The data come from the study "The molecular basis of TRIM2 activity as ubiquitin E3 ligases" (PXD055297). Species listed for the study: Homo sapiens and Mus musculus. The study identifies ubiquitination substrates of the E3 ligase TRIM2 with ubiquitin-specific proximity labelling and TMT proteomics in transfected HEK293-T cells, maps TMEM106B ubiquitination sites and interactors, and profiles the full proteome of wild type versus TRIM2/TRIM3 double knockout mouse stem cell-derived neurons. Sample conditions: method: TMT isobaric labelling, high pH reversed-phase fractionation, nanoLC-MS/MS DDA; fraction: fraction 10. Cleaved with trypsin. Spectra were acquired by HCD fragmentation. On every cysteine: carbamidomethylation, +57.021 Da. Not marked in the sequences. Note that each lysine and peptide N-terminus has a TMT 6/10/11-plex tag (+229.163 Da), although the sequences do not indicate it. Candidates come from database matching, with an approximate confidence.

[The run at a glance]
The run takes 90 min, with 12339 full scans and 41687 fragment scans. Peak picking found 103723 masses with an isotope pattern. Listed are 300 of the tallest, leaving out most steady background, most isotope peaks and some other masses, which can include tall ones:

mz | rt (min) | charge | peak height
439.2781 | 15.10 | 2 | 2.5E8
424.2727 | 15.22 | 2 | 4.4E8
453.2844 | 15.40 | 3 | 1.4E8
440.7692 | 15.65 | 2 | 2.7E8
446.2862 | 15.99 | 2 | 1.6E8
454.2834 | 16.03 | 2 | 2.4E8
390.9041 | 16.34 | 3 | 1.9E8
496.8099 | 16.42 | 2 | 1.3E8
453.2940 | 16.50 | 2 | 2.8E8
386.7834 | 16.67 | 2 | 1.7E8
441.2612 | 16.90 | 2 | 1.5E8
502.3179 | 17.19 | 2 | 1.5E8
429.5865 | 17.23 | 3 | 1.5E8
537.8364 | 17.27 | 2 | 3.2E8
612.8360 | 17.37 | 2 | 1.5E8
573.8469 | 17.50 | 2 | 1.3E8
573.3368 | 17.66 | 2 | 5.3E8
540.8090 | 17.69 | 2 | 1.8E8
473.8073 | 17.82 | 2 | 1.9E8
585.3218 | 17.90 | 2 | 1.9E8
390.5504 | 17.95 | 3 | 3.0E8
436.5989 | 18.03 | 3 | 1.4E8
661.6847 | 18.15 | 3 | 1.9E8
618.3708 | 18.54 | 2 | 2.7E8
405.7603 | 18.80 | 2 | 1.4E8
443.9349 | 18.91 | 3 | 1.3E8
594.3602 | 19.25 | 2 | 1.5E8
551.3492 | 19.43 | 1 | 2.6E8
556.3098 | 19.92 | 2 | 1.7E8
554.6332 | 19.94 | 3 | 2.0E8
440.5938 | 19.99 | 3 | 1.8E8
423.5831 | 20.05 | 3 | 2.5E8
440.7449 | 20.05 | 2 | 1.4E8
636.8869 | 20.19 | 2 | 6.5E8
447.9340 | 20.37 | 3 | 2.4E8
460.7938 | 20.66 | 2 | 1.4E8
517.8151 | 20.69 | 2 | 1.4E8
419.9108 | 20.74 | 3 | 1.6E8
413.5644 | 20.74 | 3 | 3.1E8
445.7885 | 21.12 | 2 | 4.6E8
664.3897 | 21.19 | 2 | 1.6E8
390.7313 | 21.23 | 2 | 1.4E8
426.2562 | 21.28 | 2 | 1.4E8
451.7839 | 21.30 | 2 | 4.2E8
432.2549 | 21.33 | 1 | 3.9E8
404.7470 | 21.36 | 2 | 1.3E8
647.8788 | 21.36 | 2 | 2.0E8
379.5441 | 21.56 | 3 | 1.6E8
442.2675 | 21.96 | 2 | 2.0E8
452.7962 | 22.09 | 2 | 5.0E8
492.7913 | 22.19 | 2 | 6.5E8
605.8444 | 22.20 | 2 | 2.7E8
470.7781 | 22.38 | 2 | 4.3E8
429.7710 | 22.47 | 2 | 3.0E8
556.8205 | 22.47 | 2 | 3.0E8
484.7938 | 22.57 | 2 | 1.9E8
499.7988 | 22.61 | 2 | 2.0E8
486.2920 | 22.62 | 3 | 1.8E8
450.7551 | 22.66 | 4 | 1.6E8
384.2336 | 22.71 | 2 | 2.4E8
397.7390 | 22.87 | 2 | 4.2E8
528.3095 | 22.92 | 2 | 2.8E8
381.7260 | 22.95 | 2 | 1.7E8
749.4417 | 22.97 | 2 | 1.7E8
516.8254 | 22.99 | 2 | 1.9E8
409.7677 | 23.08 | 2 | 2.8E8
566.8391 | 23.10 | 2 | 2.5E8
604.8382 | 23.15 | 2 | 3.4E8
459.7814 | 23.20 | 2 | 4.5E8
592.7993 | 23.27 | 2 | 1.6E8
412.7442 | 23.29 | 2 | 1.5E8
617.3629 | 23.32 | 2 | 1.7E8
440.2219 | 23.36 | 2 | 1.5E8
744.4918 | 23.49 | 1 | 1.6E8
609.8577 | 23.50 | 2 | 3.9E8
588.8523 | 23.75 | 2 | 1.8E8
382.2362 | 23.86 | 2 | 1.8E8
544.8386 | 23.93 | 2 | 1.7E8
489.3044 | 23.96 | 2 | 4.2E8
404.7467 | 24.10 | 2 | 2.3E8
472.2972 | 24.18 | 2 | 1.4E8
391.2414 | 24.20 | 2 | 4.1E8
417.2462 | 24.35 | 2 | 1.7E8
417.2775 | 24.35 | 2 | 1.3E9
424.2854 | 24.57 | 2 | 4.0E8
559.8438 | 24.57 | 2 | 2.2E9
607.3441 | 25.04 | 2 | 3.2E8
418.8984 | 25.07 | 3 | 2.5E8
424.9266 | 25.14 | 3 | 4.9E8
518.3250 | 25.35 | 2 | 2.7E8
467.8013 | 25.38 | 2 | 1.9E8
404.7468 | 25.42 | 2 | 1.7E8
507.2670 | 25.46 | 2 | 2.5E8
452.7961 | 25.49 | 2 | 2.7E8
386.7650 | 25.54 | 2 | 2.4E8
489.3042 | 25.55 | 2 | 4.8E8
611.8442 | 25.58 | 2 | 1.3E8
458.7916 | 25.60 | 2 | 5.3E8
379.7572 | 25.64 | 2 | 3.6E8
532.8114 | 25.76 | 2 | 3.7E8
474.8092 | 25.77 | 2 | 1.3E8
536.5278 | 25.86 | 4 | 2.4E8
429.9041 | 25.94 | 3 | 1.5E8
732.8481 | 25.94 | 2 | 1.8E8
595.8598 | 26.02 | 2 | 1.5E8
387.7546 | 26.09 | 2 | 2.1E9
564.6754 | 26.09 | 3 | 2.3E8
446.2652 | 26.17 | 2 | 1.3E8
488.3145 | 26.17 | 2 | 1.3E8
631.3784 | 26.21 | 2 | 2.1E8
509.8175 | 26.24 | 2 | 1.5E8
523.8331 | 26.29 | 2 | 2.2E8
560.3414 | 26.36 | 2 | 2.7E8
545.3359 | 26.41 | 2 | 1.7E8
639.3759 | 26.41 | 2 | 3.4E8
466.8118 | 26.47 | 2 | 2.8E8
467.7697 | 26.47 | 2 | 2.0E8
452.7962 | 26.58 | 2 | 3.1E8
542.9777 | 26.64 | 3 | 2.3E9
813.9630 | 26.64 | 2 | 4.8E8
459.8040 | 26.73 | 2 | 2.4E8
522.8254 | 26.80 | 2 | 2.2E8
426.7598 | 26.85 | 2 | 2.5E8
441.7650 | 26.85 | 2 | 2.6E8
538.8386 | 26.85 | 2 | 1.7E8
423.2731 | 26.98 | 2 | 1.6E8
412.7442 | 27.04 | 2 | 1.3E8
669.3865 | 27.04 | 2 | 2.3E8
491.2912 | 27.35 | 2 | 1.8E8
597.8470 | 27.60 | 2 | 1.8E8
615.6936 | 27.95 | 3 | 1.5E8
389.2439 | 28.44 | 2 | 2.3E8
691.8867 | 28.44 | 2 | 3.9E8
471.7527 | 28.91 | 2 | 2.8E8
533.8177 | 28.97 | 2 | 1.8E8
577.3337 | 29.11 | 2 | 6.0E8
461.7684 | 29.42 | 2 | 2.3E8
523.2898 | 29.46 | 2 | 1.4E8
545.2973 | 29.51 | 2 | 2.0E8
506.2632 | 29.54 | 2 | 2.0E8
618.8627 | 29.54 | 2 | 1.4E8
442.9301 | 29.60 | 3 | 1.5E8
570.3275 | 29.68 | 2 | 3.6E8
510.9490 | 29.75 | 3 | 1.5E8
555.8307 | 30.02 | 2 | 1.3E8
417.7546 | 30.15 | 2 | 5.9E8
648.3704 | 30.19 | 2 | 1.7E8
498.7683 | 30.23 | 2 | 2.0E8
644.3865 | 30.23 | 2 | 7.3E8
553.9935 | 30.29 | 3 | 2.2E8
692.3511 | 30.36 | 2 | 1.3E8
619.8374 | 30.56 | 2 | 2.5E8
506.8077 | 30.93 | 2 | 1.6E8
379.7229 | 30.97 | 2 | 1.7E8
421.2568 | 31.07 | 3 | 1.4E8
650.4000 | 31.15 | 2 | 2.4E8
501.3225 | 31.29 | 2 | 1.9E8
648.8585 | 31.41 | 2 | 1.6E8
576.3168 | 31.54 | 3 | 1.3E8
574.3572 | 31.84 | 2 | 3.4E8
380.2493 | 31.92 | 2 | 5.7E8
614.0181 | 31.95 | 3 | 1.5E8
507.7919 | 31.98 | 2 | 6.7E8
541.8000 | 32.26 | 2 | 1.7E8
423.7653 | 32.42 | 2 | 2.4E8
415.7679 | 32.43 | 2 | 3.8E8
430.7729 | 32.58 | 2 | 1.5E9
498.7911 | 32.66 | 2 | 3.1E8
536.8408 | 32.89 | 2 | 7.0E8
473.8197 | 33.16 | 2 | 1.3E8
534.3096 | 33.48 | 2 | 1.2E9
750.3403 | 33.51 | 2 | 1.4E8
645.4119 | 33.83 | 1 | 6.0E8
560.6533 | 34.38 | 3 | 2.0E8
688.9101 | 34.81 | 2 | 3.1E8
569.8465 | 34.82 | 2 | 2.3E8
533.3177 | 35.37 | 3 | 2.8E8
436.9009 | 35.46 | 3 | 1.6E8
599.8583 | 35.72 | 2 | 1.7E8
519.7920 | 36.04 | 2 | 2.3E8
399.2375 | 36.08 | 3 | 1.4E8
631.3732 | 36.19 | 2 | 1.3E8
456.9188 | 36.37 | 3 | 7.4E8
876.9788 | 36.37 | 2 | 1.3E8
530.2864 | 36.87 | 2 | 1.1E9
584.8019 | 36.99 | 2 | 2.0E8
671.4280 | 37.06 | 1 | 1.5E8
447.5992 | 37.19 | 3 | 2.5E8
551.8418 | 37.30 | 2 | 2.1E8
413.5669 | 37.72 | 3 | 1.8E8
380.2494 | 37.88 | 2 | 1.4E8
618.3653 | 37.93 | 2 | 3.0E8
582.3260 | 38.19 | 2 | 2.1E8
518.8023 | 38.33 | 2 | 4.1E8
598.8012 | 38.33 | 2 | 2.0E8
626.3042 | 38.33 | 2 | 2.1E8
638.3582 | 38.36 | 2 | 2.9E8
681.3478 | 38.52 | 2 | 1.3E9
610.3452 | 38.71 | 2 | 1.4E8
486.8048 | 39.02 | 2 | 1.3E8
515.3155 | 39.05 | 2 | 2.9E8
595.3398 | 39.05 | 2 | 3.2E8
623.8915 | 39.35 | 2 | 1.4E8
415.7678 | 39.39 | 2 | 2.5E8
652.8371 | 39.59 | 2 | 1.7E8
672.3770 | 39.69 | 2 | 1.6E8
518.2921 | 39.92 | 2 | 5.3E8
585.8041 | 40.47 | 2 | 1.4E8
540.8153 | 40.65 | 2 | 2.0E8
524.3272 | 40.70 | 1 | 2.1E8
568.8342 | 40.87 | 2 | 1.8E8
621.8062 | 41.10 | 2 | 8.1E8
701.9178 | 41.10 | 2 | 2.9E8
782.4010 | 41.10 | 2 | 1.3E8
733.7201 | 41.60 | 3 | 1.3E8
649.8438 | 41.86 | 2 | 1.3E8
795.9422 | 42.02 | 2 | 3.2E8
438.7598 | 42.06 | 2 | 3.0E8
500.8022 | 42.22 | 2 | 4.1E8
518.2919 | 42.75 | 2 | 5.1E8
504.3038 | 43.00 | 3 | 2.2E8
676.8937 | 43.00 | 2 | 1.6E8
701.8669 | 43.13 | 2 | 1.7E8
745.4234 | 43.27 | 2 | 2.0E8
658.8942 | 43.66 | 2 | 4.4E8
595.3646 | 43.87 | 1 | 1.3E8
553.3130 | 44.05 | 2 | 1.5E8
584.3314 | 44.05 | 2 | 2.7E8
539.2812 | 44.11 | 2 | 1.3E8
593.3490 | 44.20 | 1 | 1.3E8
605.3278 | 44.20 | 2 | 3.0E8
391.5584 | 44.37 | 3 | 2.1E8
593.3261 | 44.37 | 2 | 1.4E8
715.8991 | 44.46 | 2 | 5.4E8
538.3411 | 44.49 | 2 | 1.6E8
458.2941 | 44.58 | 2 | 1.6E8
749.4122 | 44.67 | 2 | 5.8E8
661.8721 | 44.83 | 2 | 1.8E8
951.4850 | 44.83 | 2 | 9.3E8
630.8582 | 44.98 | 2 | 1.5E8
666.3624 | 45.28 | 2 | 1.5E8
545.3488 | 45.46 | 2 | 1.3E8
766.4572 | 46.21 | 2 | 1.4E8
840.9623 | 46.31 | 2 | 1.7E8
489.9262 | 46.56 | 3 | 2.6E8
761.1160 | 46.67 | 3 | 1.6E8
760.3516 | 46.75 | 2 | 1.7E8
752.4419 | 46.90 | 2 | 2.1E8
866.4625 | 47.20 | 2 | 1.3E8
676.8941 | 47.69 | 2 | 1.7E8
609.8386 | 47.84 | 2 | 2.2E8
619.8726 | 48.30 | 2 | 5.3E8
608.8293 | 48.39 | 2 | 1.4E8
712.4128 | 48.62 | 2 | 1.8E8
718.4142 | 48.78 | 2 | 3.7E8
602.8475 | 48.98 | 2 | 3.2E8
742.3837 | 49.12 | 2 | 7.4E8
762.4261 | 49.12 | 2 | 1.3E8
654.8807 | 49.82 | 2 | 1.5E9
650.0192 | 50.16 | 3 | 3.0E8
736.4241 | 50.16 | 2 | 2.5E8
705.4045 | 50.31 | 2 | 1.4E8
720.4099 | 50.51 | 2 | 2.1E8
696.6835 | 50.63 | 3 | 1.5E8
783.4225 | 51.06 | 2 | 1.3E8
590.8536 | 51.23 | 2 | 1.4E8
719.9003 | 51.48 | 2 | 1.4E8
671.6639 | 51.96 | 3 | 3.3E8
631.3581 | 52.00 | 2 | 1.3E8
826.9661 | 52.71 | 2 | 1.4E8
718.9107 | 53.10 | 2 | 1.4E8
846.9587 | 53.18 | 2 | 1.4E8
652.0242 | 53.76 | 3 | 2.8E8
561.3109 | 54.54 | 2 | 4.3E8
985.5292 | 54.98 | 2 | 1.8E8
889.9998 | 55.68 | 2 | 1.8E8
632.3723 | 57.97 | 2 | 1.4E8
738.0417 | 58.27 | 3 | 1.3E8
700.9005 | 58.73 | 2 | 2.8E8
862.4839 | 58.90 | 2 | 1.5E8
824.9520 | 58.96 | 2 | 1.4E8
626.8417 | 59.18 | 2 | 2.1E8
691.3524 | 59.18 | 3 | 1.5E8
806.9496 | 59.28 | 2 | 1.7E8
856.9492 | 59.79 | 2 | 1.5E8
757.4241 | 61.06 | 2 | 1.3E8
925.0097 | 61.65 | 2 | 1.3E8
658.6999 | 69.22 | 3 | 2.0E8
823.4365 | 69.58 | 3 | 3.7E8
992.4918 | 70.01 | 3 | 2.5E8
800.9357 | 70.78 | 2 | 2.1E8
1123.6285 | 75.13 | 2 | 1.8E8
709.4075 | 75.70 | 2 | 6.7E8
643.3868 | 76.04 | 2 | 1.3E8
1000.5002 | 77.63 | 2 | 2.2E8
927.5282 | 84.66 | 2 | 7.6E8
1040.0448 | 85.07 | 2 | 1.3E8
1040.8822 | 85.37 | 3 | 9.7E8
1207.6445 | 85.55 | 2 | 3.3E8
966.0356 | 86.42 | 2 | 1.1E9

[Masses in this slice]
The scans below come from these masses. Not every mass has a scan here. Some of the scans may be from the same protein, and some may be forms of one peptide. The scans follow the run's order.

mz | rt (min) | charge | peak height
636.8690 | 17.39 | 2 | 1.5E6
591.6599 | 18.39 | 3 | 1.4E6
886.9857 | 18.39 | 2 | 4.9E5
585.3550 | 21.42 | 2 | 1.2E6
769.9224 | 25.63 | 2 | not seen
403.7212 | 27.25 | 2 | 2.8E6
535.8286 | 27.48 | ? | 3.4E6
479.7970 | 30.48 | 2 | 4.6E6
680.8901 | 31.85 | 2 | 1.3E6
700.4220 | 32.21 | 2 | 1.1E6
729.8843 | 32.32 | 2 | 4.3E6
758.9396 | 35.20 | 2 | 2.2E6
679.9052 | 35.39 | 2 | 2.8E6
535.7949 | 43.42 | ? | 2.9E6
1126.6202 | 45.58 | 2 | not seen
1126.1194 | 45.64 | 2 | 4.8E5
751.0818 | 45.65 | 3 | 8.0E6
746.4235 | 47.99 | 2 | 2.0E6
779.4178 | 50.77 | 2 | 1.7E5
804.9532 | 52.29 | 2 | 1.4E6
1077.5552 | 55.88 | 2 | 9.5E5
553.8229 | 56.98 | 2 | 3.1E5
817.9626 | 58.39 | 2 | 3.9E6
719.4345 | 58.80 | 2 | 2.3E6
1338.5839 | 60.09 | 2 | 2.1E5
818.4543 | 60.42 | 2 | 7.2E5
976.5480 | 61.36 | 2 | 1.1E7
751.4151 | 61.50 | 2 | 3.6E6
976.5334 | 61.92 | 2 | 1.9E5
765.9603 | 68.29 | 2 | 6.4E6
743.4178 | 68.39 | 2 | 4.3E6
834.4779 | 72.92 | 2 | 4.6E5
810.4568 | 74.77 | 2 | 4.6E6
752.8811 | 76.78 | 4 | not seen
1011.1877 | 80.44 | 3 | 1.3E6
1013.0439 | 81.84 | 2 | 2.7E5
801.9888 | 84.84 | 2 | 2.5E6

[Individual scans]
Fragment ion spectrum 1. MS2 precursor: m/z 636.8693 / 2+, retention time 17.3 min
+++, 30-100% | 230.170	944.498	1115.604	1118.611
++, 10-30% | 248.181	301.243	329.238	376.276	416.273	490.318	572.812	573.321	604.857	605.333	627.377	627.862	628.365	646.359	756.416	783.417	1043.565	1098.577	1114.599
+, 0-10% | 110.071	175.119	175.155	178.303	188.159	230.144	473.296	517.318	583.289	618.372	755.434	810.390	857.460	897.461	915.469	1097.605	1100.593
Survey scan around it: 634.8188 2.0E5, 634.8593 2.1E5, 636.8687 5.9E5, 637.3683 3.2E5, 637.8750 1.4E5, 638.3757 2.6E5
Likeliest peptide: VSTEHNK 99%
Protein: Neurofibromin (Nf1, Q04690)
Fragment assignments: H immonium 110.07; cleaved tag 230.17; a1+ 301.24; b1+ 329.24; y1+ 376.28; b2+ 416.27; y2-NH3+ 473.30; y2+ 490.32; b3+ 517.32; y3+ 627.38; p-H2O++ 627.86; p-H2O++ isotope 628.37; b4+ 646.36; y4+ 756.42; b5+ 783.42; y5+ 857.46; b6+ 897.46; y6+ 944.50

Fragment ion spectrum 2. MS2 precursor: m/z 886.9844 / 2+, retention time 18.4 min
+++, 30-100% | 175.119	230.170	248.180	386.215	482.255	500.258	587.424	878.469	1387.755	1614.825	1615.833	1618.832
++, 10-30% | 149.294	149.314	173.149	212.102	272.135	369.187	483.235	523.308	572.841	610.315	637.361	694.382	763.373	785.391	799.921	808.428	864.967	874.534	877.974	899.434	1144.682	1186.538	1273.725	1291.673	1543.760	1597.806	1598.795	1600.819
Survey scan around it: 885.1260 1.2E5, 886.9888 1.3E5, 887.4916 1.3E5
Likeliest peptide: KGTENGVENPNR 99%
Protein: Translocating chain-associated membrane protein 1-like 1 (Tram1l1, Q8QZR0)
Fragment assignments: y1+ 175.12; NP internal 212.10; cleaved tag 230.17; y2-NH3+ 272.14; y3-NH3+ 369.19; y3+ 386.22; y4-NH3+ 483.24; y4+ 500.26; b6++ 523.31; b7++ 572.84; b1+ 587.42; b8++ 637.36; b9++ 694.38; y7+ 785.39; b11++ 799.92; b4+ 874.53; p-H2O++ 877.97; p-NH3++ 878.47; y8+ 899.43; b7+ 1144.68; y11+ 1186.54; b8+ 1273.73; b9+ 1387.76

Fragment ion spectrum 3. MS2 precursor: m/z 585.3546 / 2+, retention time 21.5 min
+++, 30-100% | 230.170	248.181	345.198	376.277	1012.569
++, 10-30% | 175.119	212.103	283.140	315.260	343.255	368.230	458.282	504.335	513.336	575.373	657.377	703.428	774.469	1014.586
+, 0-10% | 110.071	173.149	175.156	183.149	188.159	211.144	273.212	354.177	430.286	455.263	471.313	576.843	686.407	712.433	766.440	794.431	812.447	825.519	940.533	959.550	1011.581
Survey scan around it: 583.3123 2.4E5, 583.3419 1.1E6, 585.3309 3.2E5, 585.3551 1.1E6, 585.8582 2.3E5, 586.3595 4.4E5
Likeliest peptide: DIAAGHK 90%
Protein: Neurogenic locus notch homolog protein 3 (Notch3, Q61982)
Fragment assignments: H immonium 110.07; cleaved tag 230.17; b1+ 345.20; y1+ 376.28; a2+ 430.29; b2+ 458.28; y2+ 513.34; p-NH3++ 576.84; b5+ 657.38; y5+ 712.43; a6+ 766.44; b6+ 794.43; y6+ 825.52

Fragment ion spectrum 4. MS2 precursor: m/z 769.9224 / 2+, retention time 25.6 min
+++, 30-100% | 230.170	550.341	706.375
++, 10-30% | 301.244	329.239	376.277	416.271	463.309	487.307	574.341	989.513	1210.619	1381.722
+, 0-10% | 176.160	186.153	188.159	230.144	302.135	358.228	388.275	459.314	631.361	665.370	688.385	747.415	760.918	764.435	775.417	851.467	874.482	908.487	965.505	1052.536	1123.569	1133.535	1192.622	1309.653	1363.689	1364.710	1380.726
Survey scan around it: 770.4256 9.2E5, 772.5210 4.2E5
Likeliest peptide: VSASGGSVDSSK 99%
Protein: Mediator of RNA polymerase II transcription subunit 1 (Med1, Q925J9)
Fragment assignments: cleaved tag 230.17; a1+ 301.24; SVD internal 302.14; b1+ 329.24; y1+ 376.28; a2+ 388.28; b2+ 416.27; a3+ 459.31; y2+ 463.31; b3+ 487.31; y3+ 550.34; b4+ 574.34; b5+ 631.36; y4+ 665.37; b6+ 688.39; y5-NH3+ 747.42; p-H2O++ 760.92; y5+ 764.44; b7+ 775.42; y6+ 851.47; b8+ 874.48; y7+ 908.49; y8+ 965.51; b9+ 989.51; y9+ 1052.54; y10+ 1123.57; y11+ 1210.62

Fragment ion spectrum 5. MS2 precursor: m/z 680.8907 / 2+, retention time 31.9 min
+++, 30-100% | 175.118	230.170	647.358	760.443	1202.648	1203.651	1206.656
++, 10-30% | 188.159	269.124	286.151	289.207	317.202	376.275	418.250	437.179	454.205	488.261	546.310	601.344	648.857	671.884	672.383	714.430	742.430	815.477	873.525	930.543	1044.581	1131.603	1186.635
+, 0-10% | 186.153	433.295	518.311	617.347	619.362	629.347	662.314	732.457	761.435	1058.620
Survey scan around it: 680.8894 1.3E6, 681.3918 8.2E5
Likeliest peptide: STQTILGQQR 99%
Protein: Genetic suppressor element 1 (Gse1, Q3U3C9)
Fragment assignments: y1+ 175.12; cleaved tag 230.17; y2-NH3+ 286.15; a1+ 289.21; b1+ 317.20; b2+ 418.25; y4+ 488.26; a3+ 518.31; b3+ 546.31; y5+ 601.34; a4+ 619.36; b4-H2O+ 629.35; b4+ 647.36; p-H2O++ 671.88; p-NH3++ 672.38; y6+ 714.43; b5-H2O+ 742.43; b5+ 760.44; y7+ 815.48; b6+ 873.53; b7+ 930.54; y9+ 1044.58; b8+ 1058.62

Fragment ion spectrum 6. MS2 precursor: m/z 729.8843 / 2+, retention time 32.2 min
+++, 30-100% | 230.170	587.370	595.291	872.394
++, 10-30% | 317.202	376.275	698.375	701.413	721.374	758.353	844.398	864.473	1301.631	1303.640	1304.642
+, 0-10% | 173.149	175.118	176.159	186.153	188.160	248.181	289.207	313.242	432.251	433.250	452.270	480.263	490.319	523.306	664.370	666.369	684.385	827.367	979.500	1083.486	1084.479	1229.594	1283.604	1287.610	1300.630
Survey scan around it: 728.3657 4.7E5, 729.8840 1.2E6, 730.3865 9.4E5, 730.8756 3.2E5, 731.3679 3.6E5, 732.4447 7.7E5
Likeliest peptide: SYDYNPNK 99%
Protein: Polycomb protein EED (Eed, Q921E6)
Fragment assignments: cleaved tag 230.17; a1+ 289.21; b1+ 317.20; y1+ 376.28; a2+ 452.27; b2+ 480.26; y2+ 490.32; y3+ 587.37; b3+ 595.29; y4-NH3+ 684.39; y4+ 701.41; p-NH3++ 721.37; b4+ 758.35; a5+ 844.40; y5+ 864.47; b5+ 872.39; y6+ 979.50; b7+ 1083.49

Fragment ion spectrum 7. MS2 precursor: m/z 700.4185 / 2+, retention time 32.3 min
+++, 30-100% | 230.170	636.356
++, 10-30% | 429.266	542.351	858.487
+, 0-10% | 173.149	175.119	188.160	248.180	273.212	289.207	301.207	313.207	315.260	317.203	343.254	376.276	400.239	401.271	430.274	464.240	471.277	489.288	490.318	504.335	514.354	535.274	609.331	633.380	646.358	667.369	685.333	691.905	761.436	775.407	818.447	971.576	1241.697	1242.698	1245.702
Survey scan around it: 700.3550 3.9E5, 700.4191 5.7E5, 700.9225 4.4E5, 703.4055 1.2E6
Likeliest peptide: AQLPQEQK 99%
Protein: Catenin alpha-1 (Ctnna1, P26231)
Fragment assignments: cleaved tag 230.17; a1+ 273.21; b1+ 301.21; y1+ 376.28; a2+ 401.27; b2+ 429.27; y2+ 504.34; a3+ 514.35; b3+ 542.35; y3+ 633.38; p-NH3++ 691.91; y4+ 761.44; y5+ 858.49; y6+ 971.58

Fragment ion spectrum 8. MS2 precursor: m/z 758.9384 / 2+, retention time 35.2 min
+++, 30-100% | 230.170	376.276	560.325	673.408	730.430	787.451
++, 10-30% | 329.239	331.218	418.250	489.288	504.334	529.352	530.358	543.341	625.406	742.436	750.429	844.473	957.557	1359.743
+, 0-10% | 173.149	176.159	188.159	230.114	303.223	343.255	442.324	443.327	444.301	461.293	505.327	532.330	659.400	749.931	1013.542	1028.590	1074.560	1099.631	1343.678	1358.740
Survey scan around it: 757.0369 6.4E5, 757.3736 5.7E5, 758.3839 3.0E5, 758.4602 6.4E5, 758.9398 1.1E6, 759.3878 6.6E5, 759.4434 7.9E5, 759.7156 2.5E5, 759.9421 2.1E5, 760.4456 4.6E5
Likeliest peptide: TSAALNPEQK 99%
Protein: Activating signal cointegrator 1 complex subunit 2 (Ascc2, Q91WR3)
Fragment assignments: SAA internal 230.11; cleaved tag 230.17; a1+ 303.22; b1+ 331.22; y1+ 376.28; b2+ 418.25; a3+ 461.29; b3+ 489.29; y2+ 504.33; a4+ 532.33; b4+ 560.33; b5+ 673.41; y4+ 730.43; p-H2O++ 749.93; p-NH3++ 750.43; b6+ 787.45; y5+ 844.47; y6+ 957.56; b8+ 1013.54; y7+ 1028.59; y8+ 1099.63

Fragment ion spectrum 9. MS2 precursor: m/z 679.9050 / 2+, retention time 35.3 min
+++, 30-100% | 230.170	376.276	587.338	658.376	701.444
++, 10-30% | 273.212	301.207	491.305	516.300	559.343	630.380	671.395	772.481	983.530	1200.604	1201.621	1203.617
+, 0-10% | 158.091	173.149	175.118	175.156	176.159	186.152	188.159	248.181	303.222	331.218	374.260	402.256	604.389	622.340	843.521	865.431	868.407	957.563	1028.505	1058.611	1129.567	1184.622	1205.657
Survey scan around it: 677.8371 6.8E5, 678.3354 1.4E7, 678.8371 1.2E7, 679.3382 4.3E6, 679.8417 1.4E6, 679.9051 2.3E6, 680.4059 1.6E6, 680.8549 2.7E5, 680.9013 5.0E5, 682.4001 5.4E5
Likeliest peptide: ATNAAPLDK 99%
Protein: Mediator of RNA polymerase II transcription subunit 1 (Med1, Q925J9)
Fragment assignments: cleaved tag 230.17; a1+ 273.21; b1+ 301.21; a2+ 374.26; y1+ 376.28; b2+ 402.26; y2+ 491.31; b3+ 516.30; a4+ 559.34; b4+ 587.34; y3+ 604.39; a5+ 630.38; b5+ 658.38; p-NH3++ 671.40; y4+ 701.44; y5+ 772.48; y6+ 843.52; y7+ 957.56; y8+ 1058.61

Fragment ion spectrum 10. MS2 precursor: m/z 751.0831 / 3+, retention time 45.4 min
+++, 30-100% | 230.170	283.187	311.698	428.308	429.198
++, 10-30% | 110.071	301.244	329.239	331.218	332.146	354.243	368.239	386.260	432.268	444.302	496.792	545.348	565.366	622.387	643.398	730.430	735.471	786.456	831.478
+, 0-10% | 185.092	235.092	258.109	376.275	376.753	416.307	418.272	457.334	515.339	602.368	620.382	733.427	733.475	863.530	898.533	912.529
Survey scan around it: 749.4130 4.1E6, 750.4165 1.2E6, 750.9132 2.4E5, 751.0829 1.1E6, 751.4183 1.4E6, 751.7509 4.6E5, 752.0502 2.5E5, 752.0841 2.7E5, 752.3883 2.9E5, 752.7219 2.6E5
Likeliest peptide: VVHGLQETSGEVKPPSE 99%
Protein: UPF0461 protein C5orf24 homolog (Q80X32)
Fragment assignments: H immonium 110.07; PS internal 185.09; cleaved tag 230.17; y2+ 235.09; QE internal 258.11; b3++ 283.19; a1+ 301.24; b4++ 311.70; b1+ 329.24; y3+ 332.15; b5++ 368.24; b2+ 428.31; y4+ 429.20; b6++ 432.27; VK internal 457.33; b7++ 496.79; b3+ 565.37; b4+ 622.39; GEVK internal 643.40; b5+ 735.47; y5+ 786.46; b6+ 863.53

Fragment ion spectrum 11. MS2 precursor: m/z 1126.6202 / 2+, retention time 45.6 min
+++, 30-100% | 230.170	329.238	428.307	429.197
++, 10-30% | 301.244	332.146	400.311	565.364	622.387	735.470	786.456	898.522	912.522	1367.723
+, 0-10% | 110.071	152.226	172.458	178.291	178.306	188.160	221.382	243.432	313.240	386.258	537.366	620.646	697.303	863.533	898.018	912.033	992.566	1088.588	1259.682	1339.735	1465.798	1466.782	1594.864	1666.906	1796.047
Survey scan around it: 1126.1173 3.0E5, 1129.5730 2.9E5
Likeliest peptide: VVHGLQETSGEVKPPSE as its M+1 isotope 99%
Protein: UPF0461 protein C5orf24 homolog (Q80X32)
Fragment assignments: H immonium 110.07; cleaved tag 230.17; a1+ 301.24; b1+ 329.24; y3+ 332.15; a2+ 400.31; b2+ 428.31; y4+ 429.20; a3+ 537.37; b3+ 565.36; b4+ 622.39; b5+ 735.47; y5+ 786.46; b6+ 863.53; b13++ 912.03; b7+ 992.57; y10+ 1259.68; b12+ 1465.80

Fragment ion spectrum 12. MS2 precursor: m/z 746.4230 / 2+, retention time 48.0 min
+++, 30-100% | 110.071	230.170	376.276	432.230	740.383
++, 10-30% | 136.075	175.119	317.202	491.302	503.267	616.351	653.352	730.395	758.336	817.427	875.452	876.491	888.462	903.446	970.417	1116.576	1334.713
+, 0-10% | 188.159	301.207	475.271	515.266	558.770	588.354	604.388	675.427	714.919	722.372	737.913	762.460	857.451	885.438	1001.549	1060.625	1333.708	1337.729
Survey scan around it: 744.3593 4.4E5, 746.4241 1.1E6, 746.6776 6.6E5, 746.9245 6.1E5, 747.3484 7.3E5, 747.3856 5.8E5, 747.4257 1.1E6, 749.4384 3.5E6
Likeliest peptide: SDALNSAIDK 99%
Protein: Catenin alpha-1 (Ctnna1, P26231)
Fragment assignments: cleaved tag 230.17; b1+ 317.20; y1+ 376.28; b2+ 432.23; a3+ 475.27; y2+ 491.30; b3+ 503.27; a4+ 588.35; y3+ 604.39; b4+ 616.35; y4+ 675.43; b5+ 730.40; p-NH3++ 737.91; y5+ 762.46; b6+ 817.43; b7+ 888.46; b8+ 1001.55; y8+ 1060.63; b9+ 1116.58

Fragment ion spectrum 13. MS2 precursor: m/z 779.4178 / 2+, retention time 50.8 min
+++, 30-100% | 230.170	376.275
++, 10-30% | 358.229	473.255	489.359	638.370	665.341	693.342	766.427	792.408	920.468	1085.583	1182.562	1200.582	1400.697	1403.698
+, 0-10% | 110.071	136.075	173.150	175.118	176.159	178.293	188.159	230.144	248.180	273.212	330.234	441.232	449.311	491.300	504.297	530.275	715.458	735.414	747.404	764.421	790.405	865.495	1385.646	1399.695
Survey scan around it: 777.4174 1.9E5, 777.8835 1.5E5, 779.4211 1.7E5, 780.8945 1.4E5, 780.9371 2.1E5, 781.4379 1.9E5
Likeliest peptide: QDGYVQFDK 99%
Protein: Kin of IRRE-like protein 3 (Kirrel3, Q8BR86)
Fragment assignments: Y immonium 136.08; cleaved tag 230.17; a1+ 330.23; b1+ 358.23; y1+ 376.28; b2+ 473.26; y2+ 491.30; b3+ 530.28; y3+ 638.37; a4+ 665.34; b4+ 693.34; y4+ 766.43; b5+ 792.41; y5+ 865.50; b6+ 920.47; y7+ 1085.58; b8+ 1182.56

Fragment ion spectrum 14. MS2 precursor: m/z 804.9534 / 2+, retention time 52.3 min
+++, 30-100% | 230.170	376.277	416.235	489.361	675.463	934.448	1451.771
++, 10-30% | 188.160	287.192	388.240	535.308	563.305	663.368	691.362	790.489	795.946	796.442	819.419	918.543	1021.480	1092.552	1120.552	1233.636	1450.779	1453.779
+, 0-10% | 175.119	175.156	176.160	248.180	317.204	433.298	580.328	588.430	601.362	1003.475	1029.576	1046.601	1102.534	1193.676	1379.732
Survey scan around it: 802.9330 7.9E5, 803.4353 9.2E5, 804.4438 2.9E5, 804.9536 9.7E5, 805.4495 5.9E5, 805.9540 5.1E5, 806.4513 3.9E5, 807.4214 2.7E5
Likeliest peptide: GEFQQDSVLK 99%
Protein: Kin of IRRE-like protein 3 (Kirrel3, Q8BR86)
Fragment assignments: cleaved tag 230.17; b1+ 287.19; y1+ 376.28; a2+ 388.24; b2+ 416.24; y2+ 489.36; a3+ 535.31; b3+ 563.31; y3+ 588.43; a4+ 663.37; y4+ 675.46; b4+ 691.36; y5+ 790.49; p-H2O++ 795.95; p-NH3++ 796.44; b5+ 819.42; y6+ 918.54; b6+ 934.45; b7-H2O+ 1003.48; b7+ 1021.48; y7-NH3+ 1029.58; y7+ 1046.60; a8+ 1092.55; b8-H2O+ 1102.53; b8+ 1120.55; y8+ 1193.68; b9+ 1233.64

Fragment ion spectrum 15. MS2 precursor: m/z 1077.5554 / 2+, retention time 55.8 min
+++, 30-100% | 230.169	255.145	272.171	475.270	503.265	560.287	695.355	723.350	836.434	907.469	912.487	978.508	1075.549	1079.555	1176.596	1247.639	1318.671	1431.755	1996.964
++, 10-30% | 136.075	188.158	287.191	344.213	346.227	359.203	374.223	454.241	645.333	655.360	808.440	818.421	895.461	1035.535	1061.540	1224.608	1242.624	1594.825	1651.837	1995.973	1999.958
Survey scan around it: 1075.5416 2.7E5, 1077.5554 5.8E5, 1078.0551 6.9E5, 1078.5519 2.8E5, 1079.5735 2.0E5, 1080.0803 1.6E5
Likeliest peptide: GSEGYLAATYPAVGQTSPR 99%
Protein: Neurofibromin (Nf1, Q04690)
Fragment assignments: Y immonium 136.08; cleaved tag 230.17; y2-NH3+ 255.15; y2+ 272.17; b1+ 287.19; a2+ 346.23; y3+ 359.20; b2+ 374.22; a3+ 475.27; b3+ 503.27; b4+ 560.29; y6+ 645.33; a5+ 695.36; b5+ 723.35; a6+ 808.44; b6-H2O+ 818.42; b6+ 836.43; y9-NH3+ 895.46; b7+ 907.47; y9+ 912.49; b8+ 978.51; b9-H2O+ 1061.54; y10+ 1075.55; b9+ 1079.56; y11+ 1176.60; b10-H2O+ 1224.61; b10+ 1242.62; y12+ 1247.64; y13+ 1318.67; y14+ 1431.76; y15+ 1594.83; y16+ 1651.84

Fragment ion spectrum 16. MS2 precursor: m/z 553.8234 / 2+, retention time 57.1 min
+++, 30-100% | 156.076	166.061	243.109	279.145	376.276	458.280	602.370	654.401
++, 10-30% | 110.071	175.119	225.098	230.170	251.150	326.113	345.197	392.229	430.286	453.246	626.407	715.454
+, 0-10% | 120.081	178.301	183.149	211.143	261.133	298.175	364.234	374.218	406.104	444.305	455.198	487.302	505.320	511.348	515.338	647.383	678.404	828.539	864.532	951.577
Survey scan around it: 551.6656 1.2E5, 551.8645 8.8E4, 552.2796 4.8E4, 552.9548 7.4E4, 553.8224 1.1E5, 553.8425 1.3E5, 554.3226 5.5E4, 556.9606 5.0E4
Likeliest peptide: DIPVPLSH 98%
Protein: Genetic suppressor element 1 (Gse1, Q3U3C9)
Fragment assignments: H immonium 110.07; y1+ 156.08; y2-H2O+ 225.10; cleaved tag 230.17; y2+ 243.11; PLS internal 298.18; b1+ 345.20; a2+ 430.29; y4+ 453.25; b2+ 458.28; a4+ 626.41; b4+ 654.40; b6+ 864.53; b7+ 951.58

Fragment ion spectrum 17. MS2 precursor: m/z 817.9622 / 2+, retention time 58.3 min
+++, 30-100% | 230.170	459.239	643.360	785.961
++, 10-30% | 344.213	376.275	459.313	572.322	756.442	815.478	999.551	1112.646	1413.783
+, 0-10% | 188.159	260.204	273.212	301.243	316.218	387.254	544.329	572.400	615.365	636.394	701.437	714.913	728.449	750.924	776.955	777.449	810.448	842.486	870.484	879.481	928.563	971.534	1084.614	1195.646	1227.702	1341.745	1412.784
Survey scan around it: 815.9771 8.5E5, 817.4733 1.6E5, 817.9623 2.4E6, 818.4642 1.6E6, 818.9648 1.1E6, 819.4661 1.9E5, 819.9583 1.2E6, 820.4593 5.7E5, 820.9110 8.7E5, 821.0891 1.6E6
Likeliest peptide: NDIAINELM[Oxidation]K 99%
Protein: 26S proteasome non-ATPase regulatory subunit 7 (Psmd7, P26516)
Fragment assignments: cleaved tag 230.17; a1+ 316.22; b1+ 344.21; y1+ 376.28; b2+ 459.24; y2-CH4SO+ 459.31; a3+ 544.33; b3+ 572.32; a4+ 615.37; y3+ 636.39; b4+ 643.36; y4-CH4SO+ 701.44; a5+ 728.45; b5+ 756.44; p-CH4SO++ 785.96; y5-CH4SO+ 815.48; a6+ 842.49; b6+ 870.48; y5+ 879.48; y6-CH4SO+ 928.56; b9-CH4SO+ 1195.65

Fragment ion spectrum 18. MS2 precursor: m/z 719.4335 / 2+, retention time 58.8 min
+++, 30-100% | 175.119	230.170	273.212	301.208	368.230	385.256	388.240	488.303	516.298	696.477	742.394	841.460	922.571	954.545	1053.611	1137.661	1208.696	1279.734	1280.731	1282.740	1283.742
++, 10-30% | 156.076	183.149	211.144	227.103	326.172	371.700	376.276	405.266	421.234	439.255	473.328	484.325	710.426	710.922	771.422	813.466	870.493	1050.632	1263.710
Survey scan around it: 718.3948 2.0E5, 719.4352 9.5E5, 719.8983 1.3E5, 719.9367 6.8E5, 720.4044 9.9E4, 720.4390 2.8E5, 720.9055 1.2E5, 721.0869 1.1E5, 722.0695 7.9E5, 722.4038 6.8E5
Likeliest peptide: ASQPEVLVPIR 99%
Protein: SWI/SNF-related matrix-associated actin-dependent regulator of chromatin subfamily B member 1 (Smarcb1, Q9Z0H3)
Fragment assignments: y1+ 175.12; PI-CO internal 183.15; PI internal 211.14; PE internal 227.10; cleaved tag 230.17; a1+ 273.21; b1+ 301.21; PEV internal 326.17; y3-NH3+ 368.23; y3+ 385.26; b2+ 388.24; PEVL internal 439.26; y4+ 484.33; a3+ 488.30; b3+ 516.30; y6+ 696.48; p-H2O++ 710.43; p-NH3++ 710.92; b5+ 742.39; a6+ 813.47; b6+ 841.46; y8+ 922.57; b7+ 954.55; y9+ 1050.63; b8+ 1053.61; y10+ 1137.66

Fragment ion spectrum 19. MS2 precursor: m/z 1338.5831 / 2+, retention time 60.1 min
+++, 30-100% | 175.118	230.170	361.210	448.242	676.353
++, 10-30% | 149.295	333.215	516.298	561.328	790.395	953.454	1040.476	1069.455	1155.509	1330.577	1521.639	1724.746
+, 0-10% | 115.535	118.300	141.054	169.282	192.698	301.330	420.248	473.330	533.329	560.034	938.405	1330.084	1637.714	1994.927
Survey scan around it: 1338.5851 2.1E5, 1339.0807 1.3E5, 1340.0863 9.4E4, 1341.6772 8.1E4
Likeliest peptide: MSLDNYSDTTSYMGSAASTSSDR 99%
Protein: Guanine nucleotide exchange protein SMCR8 (Smcr8, Q3UMB5)
Fragment assignments: y1+ 175.12; cleaved tag 230.17; a1+ 333.22; b1+ 361.21; a2+ 420.25; b2+ 448.24; a3+ 533.33; b3+ 561.33; b4+ 676.35; b5+ 790.40; y10+ 938.41; b6+ 953.45; b7+ 1040.48; y11+ 1069.46; b8+ 1155.51; p-NH3++ 1330.08; p-NH3++ isotope 1330.58; y15+ 1521.64

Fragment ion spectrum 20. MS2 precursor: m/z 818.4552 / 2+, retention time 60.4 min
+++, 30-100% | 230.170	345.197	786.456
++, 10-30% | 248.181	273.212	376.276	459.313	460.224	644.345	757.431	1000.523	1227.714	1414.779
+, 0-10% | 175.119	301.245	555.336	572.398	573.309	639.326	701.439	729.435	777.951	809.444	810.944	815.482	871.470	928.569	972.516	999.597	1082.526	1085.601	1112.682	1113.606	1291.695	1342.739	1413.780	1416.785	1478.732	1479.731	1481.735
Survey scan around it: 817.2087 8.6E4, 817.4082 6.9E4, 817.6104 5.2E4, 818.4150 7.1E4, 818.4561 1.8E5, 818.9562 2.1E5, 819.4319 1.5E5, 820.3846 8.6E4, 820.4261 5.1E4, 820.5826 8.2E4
Against scan 17, this peptide measures about 0.99 Da heavier. Shared peaks include that scan's y1+. Shifted by that mass: scan 17's b1+ to 345.20, b2+ to 460.22, b3+ to 573.31, b4+ to 644.35, b5+ to 757.43.
Likeliest peptide: N[Deamidated]DIAINELM[Oxidation]K 99%
Protein: 26S proteasome non-ATPase regulatory subunit 7 (Psmd7, P26516)
Fragment assignments: cleaved tag 230.17; b1+ 345.20; y1+ 376.28; y2-CH4SO+ 459.31; b2+ 460.22; y3-CH4SO+ 572.40; b3+ 573.31; b4+ 644.35; y4-CH4SO+ 701.44; a5+ 729.44; b5+ 757.43; p-CH4SO++ 786.46; p-H2O++ 809.44; y5-CH4SO+ 815.48; b6+ 871.47; y6-CH4SO+ 928.57; a7+ 972.52; y7-CH4SO+ 999.60; b7+ 1000.52; a8+ 1085.60; y8-CH4SO+ 1112.68; b8+ 1113.61; y9-CH4SO+ 1227.71

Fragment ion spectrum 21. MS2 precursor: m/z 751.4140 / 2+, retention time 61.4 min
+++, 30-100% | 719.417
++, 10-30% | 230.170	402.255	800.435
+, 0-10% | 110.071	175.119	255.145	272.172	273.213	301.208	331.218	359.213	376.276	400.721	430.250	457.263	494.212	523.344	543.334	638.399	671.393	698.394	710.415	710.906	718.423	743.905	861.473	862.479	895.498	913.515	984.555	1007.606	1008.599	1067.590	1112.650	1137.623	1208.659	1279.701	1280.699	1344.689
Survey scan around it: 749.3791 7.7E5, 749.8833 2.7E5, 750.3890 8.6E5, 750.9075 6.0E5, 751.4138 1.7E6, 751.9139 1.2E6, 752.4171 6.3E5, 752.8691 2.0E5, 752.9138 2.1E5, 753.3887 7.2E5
Likeliest peptide: AEIQELAM[Oxidation]VPR 99%
Protein: DNA-directed RNA polymerase II subunit RPB1 (Polr2a, P08775)
Fragment assignments: y1+ 175.12; cleaved tag 230.17; y2-NH3+ 255.15; y2+ 272.17; a1+ 273.21; b1+ 301.21; a2+ 402.26; b2+ 430.25; b3+ 543.33; y6-CH4SO+ 638.40; b4+ 671.39; p-CH4SO++ 719.42; b5+ 800.44; y8-CH4SO+ 895.50; b6+ 913.52; b7+ 984.56; b8-CH4SO+ 1067.59; y10-CH4SO+ 1137.62

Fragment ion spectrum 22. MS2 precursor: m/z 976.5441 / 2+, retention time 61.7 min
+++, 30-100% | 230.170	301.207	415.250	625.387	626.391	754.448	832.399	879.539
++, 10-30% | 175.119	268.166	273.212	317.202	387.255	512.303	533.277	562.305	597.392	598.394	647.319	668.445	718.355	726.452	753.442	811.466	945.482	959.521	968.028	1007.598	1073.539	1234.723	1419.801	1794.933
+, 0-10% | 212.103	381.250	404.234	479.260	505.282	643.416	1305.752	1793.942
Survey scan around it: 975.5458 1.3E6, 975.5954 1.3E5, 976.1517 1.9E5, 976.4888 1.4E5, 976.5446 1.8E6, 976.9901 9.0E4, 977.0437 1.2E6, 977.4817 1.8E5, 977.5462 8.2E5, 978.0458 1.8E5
Likeliest peptide: SSENANIQPNPGLILR 99%
Protein: Mediator of RNA polymerase II transcription subunit 24 (Med24, Q99K74)
Fragment assignments: y1+ 175.12; cleaved tag 230.17; PGL internal 268.17; b1+ 317.20; PGLI internal 381.25; b2+ 404.23; PNPGL internal 479.26; a3+ 505.28; b3+ 533.28; b4+ 647.32; y6+ 668.45; b5+ 718.36; b6+ 832.40; y8+ 879.54; b7+ 945.48; p-NH3++ 968.03; y9+ 1007.60; b8+ 1073.54; y11+ 1234.72; y12+ 1305.75; y13+ 1419.80

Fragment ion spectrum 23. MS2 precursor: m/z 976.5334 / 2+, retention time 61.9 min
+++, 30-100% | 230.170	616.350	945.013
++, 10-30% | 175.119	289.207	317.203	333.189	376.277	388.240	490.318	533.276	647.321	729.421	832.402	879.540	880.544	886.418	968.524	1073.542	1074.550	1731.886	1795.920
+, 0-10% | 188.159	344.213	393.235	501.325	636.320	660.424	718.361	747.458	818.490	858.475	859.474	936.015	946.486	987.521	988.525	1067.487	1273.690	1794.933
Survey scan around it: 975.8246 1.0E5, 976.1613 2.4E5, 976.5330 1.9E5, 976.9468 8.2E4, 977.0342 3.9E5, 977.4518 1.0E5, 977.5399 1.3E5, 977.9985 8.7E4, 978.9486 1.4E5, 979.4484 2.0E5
Same precursor as scan 22 and at about the same time. The peaks in common include that scan's b1+, b3+, b4+, b5+, b6+, b8+, y1+ and y8+.
Likeliest peptide: SSENANIQPNPGLILR 90%
Protein: Mediator of RNA polymerase II transcription subunit 24 (Med24, Q99K74)
Fragment assignments: y1+ 175.12; cleaved tag 230.17; a1+ 289.21; b1+ 317.20; b3+ 533.28; b4+ 647.32; b5+ 718.36; b6+ 832.40; y8+ 879.54; y8+ isotope 880.54; b8+ 1073.54; b8+ isotope 1074.55

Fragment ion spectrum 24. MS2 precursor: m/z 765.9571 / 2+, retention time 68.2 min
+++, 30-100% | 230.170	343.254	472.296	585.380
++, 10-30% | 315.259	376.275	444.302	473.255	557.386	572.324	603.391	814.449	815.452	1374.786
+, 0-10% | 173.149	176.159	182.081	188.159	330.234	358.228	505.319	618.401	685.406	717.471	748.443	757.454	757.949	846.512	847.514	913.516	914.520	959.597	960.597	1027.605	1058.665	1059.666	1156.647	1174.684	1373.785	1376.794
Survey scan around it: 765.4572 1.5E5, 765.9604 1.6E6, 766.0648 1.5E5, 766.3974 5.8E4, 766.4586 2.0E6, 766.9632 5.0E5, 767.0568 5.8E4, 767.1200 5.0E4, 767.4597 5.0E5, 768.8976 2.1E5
Likeliest peptide: QDVIEVIEK 99%
Protein: DNA-directed RNA polymerase II subunit RPB1 (Polr2a, P08775)
Fragment assignments: cleaved tag 230.17; a1+ 330.23; b1+ 358.23; y1+ 376.28; b2+ 473.26; y2+ 505.32; b3+ 572.32; y3+ 618.40; b4+ 685.41; y4+ 717.47; p-NH3++ 757.45; p-NH3++ isotope 757.95; b5+ 814.45; y5+ 846.51; b6+ 913.52; y6+ 959.60; y7+ 1058.67

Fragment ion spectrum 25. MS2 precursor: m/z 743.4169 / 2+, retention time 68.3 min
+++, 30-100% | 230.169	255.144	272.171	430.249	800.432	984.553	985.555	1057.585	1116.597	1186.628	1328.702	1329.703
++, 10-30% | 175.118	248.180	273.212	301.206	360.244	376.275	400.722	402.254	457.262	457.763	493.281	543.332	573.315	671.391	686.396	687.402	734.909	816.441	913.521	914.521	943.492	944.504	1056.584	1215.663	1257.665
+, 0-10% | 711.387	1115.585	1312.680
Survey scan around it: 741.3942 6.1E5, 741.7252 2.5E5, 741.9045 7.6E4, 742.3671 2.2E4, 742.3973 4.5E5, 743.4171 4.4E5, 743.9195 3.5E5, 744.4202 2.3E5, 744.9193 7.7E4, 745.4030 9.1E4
Compared with scan 21, this peptide measures about 15.99 Da lighter. Shared peaks include that scan's b2+, b3+, b4+, b5+, b6+, b7+, y1+ and y2+.
Likeliest peptide: AEIQELAMVPR 99%
Protein: DNA-directed RNA polymerase II subunit RPB1 (Polr2a, P08775)
Fragment assignments: y1+ 175.12; cleaved tag 230.17; y2-NH3+ 255.14; y2+ 272.17; a1+ 273.21; b1+ 301.21; a2+ 402.25; b2+ 430.25; b3+ 543.33; y5+ 573.32; b4+ 671.39; y6+ 686.40; p-NH3++ 734.91; b5+ 800.43; b6+ 913.52; y8+ 943.49; b7+ 984.55; y9+ 1056.58; b8+ 1115.59

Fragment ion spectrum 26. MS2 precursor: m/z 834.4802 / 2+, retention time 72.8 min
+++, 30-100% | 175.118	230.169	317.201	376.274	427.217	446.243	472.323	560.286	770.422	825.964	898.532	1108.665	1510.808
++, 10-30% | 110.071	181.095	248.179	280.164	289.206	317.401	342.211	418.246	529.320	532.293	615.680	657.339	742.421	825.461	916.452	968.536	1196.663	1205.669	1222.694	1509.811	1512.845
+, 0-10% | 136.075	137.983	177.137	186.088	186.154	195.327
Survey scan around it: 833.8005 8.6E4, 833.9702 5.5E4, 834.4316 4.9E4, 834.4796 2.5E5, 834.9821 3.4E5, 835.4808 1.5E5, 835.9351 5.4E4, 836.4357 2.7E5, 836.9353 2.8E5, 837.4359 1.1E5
Likeliest peptide: SENPLPTVEIAIR 99%
Protein: SWI/SNF-related matrix-associated actin-dependent regulator of chromatin subfamily B member 1 (Smarcb1, Q9Z0H3)
Fragment assignments: y1+ 175.12; cleaved tag 230.17; a1+ 289.21; b1+ 317.20; y3-NH3+ 342.21; a2+ 418.25; PTVE internal 427.22; b2+ 446.24; y4+ 472.32; a3+ 532.29; b3+ 560.29; b4+ 657.34; b5+ 770.42; p-NH3++ 825.96; y8+ 898.53; y10+ 1108.67

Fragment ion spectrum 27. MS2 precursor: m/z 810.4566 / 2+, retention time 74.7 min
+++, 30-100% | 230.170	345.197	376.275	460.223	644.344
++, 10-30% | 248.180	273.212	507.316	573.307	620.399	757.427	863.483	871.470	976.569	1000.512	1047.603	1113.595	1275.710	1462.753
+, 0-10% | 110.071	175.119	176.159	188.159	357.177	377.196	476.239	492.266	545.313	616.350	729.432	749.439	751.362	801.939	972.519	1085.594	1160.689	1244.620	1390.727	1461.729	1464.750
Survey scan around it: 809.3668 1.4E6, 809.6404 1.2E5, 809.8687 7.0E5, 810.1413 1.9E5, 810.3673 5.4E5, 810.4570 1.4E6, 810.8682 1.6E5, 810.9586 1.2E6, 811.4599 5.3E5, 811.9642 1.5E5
Compared with scan 20, this peptide measures about 16.00 Da lighter. Recurring here: scan 20's b2+, b3+, b4+, b5+, b6+, b7+, b8+ and y1+.
Likeliest peptide: N[Deamidated]DIAINELMK 99%
Protein: 26S proteasome non-ATPase regulatory subunit 7 (Psmd7, P26516)
Fragment assignments: cleaved tag 230.17; b1+ 345.20; INE internal 357.18; y1+ 376.28; b2+ 460.22; y2+ 507.32; a3+ 545.31; b3+ 573.31; a4+ 616.35; y3+ 620.40; b4+ 644.34; a5+ 729.43; y4+ 749.44; b5+ 757.43; p-NH3++ 801.94; y5+ 863.48; b6+ 871.47; a7+ 972.52; y6+ 976.57; b7+ 1000.51; y7+ 1047.60; b8+ 1113.60; y8+ 1160.69; y9+ 1275.71

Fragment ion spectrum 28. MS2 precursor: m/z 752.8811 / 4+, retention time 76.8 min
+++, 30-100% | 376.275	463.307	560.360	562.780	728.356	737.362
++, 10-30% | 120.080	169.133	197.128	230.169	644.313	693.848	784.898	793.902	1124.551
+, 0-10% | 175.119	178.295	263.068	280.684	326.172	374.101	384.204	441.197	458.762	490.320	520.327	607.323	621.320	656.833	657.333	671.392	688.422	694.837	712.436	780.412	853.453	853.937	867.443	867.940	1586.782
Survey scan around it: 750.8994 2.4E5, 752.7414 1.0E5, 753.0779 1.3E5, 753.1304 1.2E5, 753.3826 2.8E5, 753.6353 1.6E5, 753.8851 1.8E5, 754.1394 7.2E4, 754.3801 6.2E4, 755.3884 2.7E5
Likeliest peptide: HREDIEDYVSLFPVEDM[Oxidation]QPSK 99%
Protein: Mediator of RNA polymerase II transcription subunit 24 (Med24, Q99K74)
Fragment assignments: F immonium 120.08; PV-CO internal 169.13; PV internal 197.13; cleaved tag 230.17; DM[Oxidation] internal 263.07; y3++ 280.68; PVE internal 326.17; y1+ 376.28; b4++ 384.20; PVED internal 441.20; y2+ 463.31; y3+ 560.36; b7++ 562.78; b8++ 644.31; y4-NH3+ 671.39; y4+ 688.42; b9++ 693.85; b10-H2O++ 728.36; b10++ 737.36; b11-H2O++ 784.90; b11++ 793.90; b12++ 867.44; b12++ isotope 867.94; b7+ 1124.55; b11+ 1586.78

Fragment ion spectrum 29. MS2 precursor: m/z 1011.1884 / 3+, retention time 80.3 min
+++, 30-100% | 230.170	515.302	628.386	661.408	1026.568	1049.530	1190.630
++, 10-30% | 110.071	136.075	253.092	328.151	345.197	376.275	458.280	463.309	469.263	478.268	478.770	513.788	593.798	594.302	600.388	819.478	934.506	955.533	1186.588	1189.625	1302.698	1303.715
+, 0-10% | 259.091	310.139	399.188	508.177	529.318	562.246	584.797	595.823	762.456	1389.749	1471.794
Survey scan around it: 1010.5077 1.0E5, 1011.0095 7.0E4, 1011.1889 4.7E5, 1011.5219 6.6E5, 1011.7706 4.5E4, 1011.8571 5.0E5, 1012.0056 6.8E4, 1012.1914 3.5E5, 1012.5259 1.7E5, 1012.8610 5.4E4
Likeliest peptide: DLGLPTEAYISVEEVHDDGTPTSK 99%
Protein: 26S proteasome non-ATPase regulatory subunit 7 (Psmd7, P26516)
Fragment assignments: H immonium 110.07; Y immonium 136.08; cleaved tag 230.17; HD internal 253.09; EE internal 259.09; PTE-H2O internal 310.14; PTE internal 328.15; b1+ 345.20; y1+ 376.28; PTEA internal 399.19; b2+ 458.28; y2+ 463.31; b3+ 515.30; PTEAY internal 562.25; y9-H2O++ 584.80; y9++ 593.80; y9++ isotope 594.30; a4+ 600.39; b4+ 628.39; y4+ 661.41; y5+ 762.46; y6+ 819.48; y7+ 934.51; b7+ 955.53; b8+ 1026.57; y8+ 1049.53; y9+ 1186.59; b9+ 1189.63; b9+ isotope 1190.63; b11+ 1389.75

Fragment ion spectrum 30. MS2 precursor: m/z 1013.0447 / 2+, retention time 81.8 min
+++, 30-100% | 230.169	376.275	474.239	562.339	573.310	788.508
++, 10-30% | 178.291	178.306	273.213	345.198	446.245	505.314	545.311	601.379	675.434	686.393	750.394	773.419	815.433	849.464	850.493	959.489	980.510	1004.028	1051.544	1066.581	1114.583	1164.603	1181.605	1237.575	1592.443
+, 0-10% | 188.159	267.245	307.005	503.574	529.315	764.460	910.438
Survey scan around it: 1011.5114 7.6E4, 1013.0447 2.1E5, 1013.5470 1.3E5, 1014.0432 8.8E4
Likeliest peptide: DEVLSADYDLLGEK 99%
Protein: Polycomb protein EED (Eed, Q921E6)
Fragment assignments: cleaved tag 230.17; b1+ 345.20; y1+ 376.28; a2+ 446.25; b2+ 474.24; y2+ 505.31; a3+ 545.31; y3+ 562.34; b3+ 573.31; y4+ 675.43; b4+ 686.39; b5+ 773.42; y5+ 788.51; b7+ 959.49; p-H2O++ 1004.03; y7+ 1066.58; y8-NH3+ 1164.60; y8+ 1181.61; b9+ 1237.58

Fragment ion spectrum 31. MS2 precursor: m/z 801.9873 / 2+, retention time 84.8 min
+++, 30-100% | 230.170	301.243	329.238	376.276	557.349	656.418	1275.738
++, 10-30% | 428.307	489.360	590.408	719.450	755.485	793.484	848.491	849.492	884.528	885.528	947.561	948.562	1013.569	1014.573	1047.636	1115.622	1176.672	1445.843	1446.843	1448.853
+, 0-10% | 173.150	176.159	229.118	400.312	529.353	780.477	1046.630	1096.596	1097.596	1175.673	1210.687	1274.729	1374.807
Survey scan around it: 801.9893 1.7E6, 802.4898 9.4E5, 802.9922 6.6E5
Likeliest peptide: VVEVVEETIK 99%
Protein: Threonylcarbamoyladenosine tRNA methylthiotransferase (Cdkal1, Q91WE6)
Fragment assignments: VE internal 229.12; cleaved tag 230.17; a1+ 301.24; b1+ 329.24; y1+ 376.28; a2+ 400.31; b2+ 428.31; y2+ 489.36; a3+ 529.35; b3+ 557.35; y3+ 590.41; b4+ 656.42; y4+ 719.45; b5+ 755.49; p-NH3++ 793.48; y5+ 848.49; b6+ 884.53; y6+ 947.56; b7+ 1013.57; y7+ 1046.63; y8+ 1175.67; y9+ 1274.73

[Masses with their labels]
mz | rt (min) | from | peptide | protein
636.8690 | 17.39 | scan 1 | VSTEHNK | Nf1
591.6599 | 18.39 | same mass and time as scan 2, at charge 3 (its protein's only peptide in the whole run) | KGTENGVENPNR | Tram1l1 (rests on one peptide)
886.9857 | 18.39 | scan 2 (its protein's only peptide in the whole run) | KGTENGVENPNR | Tram1l1 (rests on one peptide)
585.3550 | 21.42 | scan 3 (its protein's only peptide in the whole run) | DIAAGHK | Notch3 (rests on one peptide)
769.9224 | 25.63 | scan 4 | VSASGGSVDSSK | Med1
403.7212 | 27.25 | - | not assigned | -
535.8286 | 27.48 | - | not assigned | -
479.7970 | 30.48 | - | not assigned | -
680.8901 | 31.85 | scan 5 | STQTILGQQR | Gse1
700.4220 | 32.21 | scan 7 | AQLPQEQK | Ctnna1
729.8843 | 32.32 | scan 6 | SYDYNPNK | Eed
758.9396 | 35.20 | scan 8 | TSAALNPEQK | Ascc2
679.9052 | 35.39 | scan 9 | ATNAAPLDK | Med1
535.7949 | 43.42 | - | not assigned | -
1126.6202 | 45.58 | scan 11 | VVHGLQETSGEVKPPSE as its M+1 isotope | UPF0461 protein C5orf24 homolog (Q80X32)
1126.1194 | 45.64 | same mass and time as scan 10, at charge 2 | VVHGLQETSGEVKPPSE | UPF0461 protein C5orf24 homolog (Q80X32)
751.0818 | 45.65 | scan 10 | VVHGLQETSGEVKPPSE | UPF0461 protein C5orf24 homolog (Q80X32)
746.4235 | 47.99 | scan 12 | SDALNSAIDK | Ctnna1
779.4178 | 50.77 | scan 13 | QDGYVQFDK | Kirrel3
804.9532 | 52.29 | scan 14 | GEFQQDSVLK | Kirrel3
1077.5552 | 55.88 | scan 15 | GSEGYLAATYPAVGQTSPR | Nf1
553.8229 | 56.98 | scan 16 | DIPVPLSH | Gse1
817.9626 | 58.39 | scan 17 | NDIAINELM[Oxidation]K | Psmd7
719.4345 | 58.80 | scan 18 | ASQPEVLVPIR | Smarcb1
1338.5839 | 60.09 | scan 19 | MSLDNYSDTTSYMGSAASTSSDR | Smcr8
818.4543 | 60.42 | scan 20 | N[Deamidated]DIAINELM[Oxidation]K | Psmd7
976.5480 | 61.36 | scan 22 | SSENANIQPNPGLILR | Med24
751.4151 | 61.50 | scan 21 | AEIQELAM[Oxidation]VPR | Polr2a
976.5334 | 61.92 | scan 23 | SSENANIQPNPGLILR | Med24
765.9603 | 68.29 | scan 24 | QDVIEVIEK | Polr2a
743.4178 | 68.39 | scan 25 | AEIQELAMVPR | Polr2a
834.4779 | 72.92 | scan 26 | SENPLPTVEIAIR | Smarcb1
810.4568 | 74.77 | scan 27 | N[Deamidated]DIAINELMK | Psmd7
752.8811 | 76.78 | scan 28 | HREDIEDYVSLFPVEDM[Oxidation]QPSK | Med24
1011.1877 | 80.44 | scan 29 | DLGLPTEAYISVEEVHDDGTPTSK | Psmd7
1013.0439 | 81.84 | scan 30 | DEVLSADYDLLGEK | Eed
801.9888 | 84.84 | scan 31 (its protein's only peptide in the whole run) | VVEVVEETIK | Cdkal1 (rests on one peptide)

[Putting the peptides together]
- Scans 1 and 15: 2 peptides of Neurofibromin (Nf1, Q04690). These scans cover residues 34-40 and 2501-2519 of its 2841 residues.
- Scans 4 and 9: 2 peptides of Mediator of RNA polymerase II transcription subunit 1 (Med1, Q925J9). These scans cover residues 194-202 and 1367-1378 of its 1575 residues.
- Scans 5 and 16: 2 peptides of Genetic suppressor element 1 (Gse1, Q3U3C9). These scans cover residues 681-690 and 997-1004 of its 1213 residues.
- Scans 6 and 30: 2 peptides of Polycomb protein EED (Eed, Q921E6). These scans cover residues 237-250 and 277-284 of its 441 residues.
- Scans 7 and 12: 2 peptides of Catenin alpha-1 (Ctnna1, P26231). These scans cover residues 361-370 and 674-681 of its 906 residues.
- Scans 13 and 14: 2 peptides of Kin of IRRE-like protein 3 (Kirrel3, Q8BR86). These scans cover residues 606-615 and 737-745 of its 778 residues.
- Scans 17, 20, 27 and 29: 2 peptides of 26S proteasome non-ATPase regulatory subunit 7 (Psmd7, P26516). These scans cover residues 104-113 and 130-153 of its 321 residues.
- Scans 18 and 26: 2 peptides of SWI/SNF-related matrix-associated actin-dependent regulator of chromatin subfamily B member 1 (Smarcb1, Q9Z0H3). These scans cover residues 180-190 and 329-341 of its 385 residues.
- Scans 21, 24 and 25: 2 peptides of DNA-directed RNA polymerase II subunit RPB1 (Polr2a, P08775). These scans cover residues 513-523 and 711-719 of its 1970 residues.
- Scans 22, 23 and 28: 2 peptides of Mediator of RNA polymerase II transcription subunit 24 (Med24, Q99K74). These scans cover residues 395-410 and 834-854 of its 987 residues.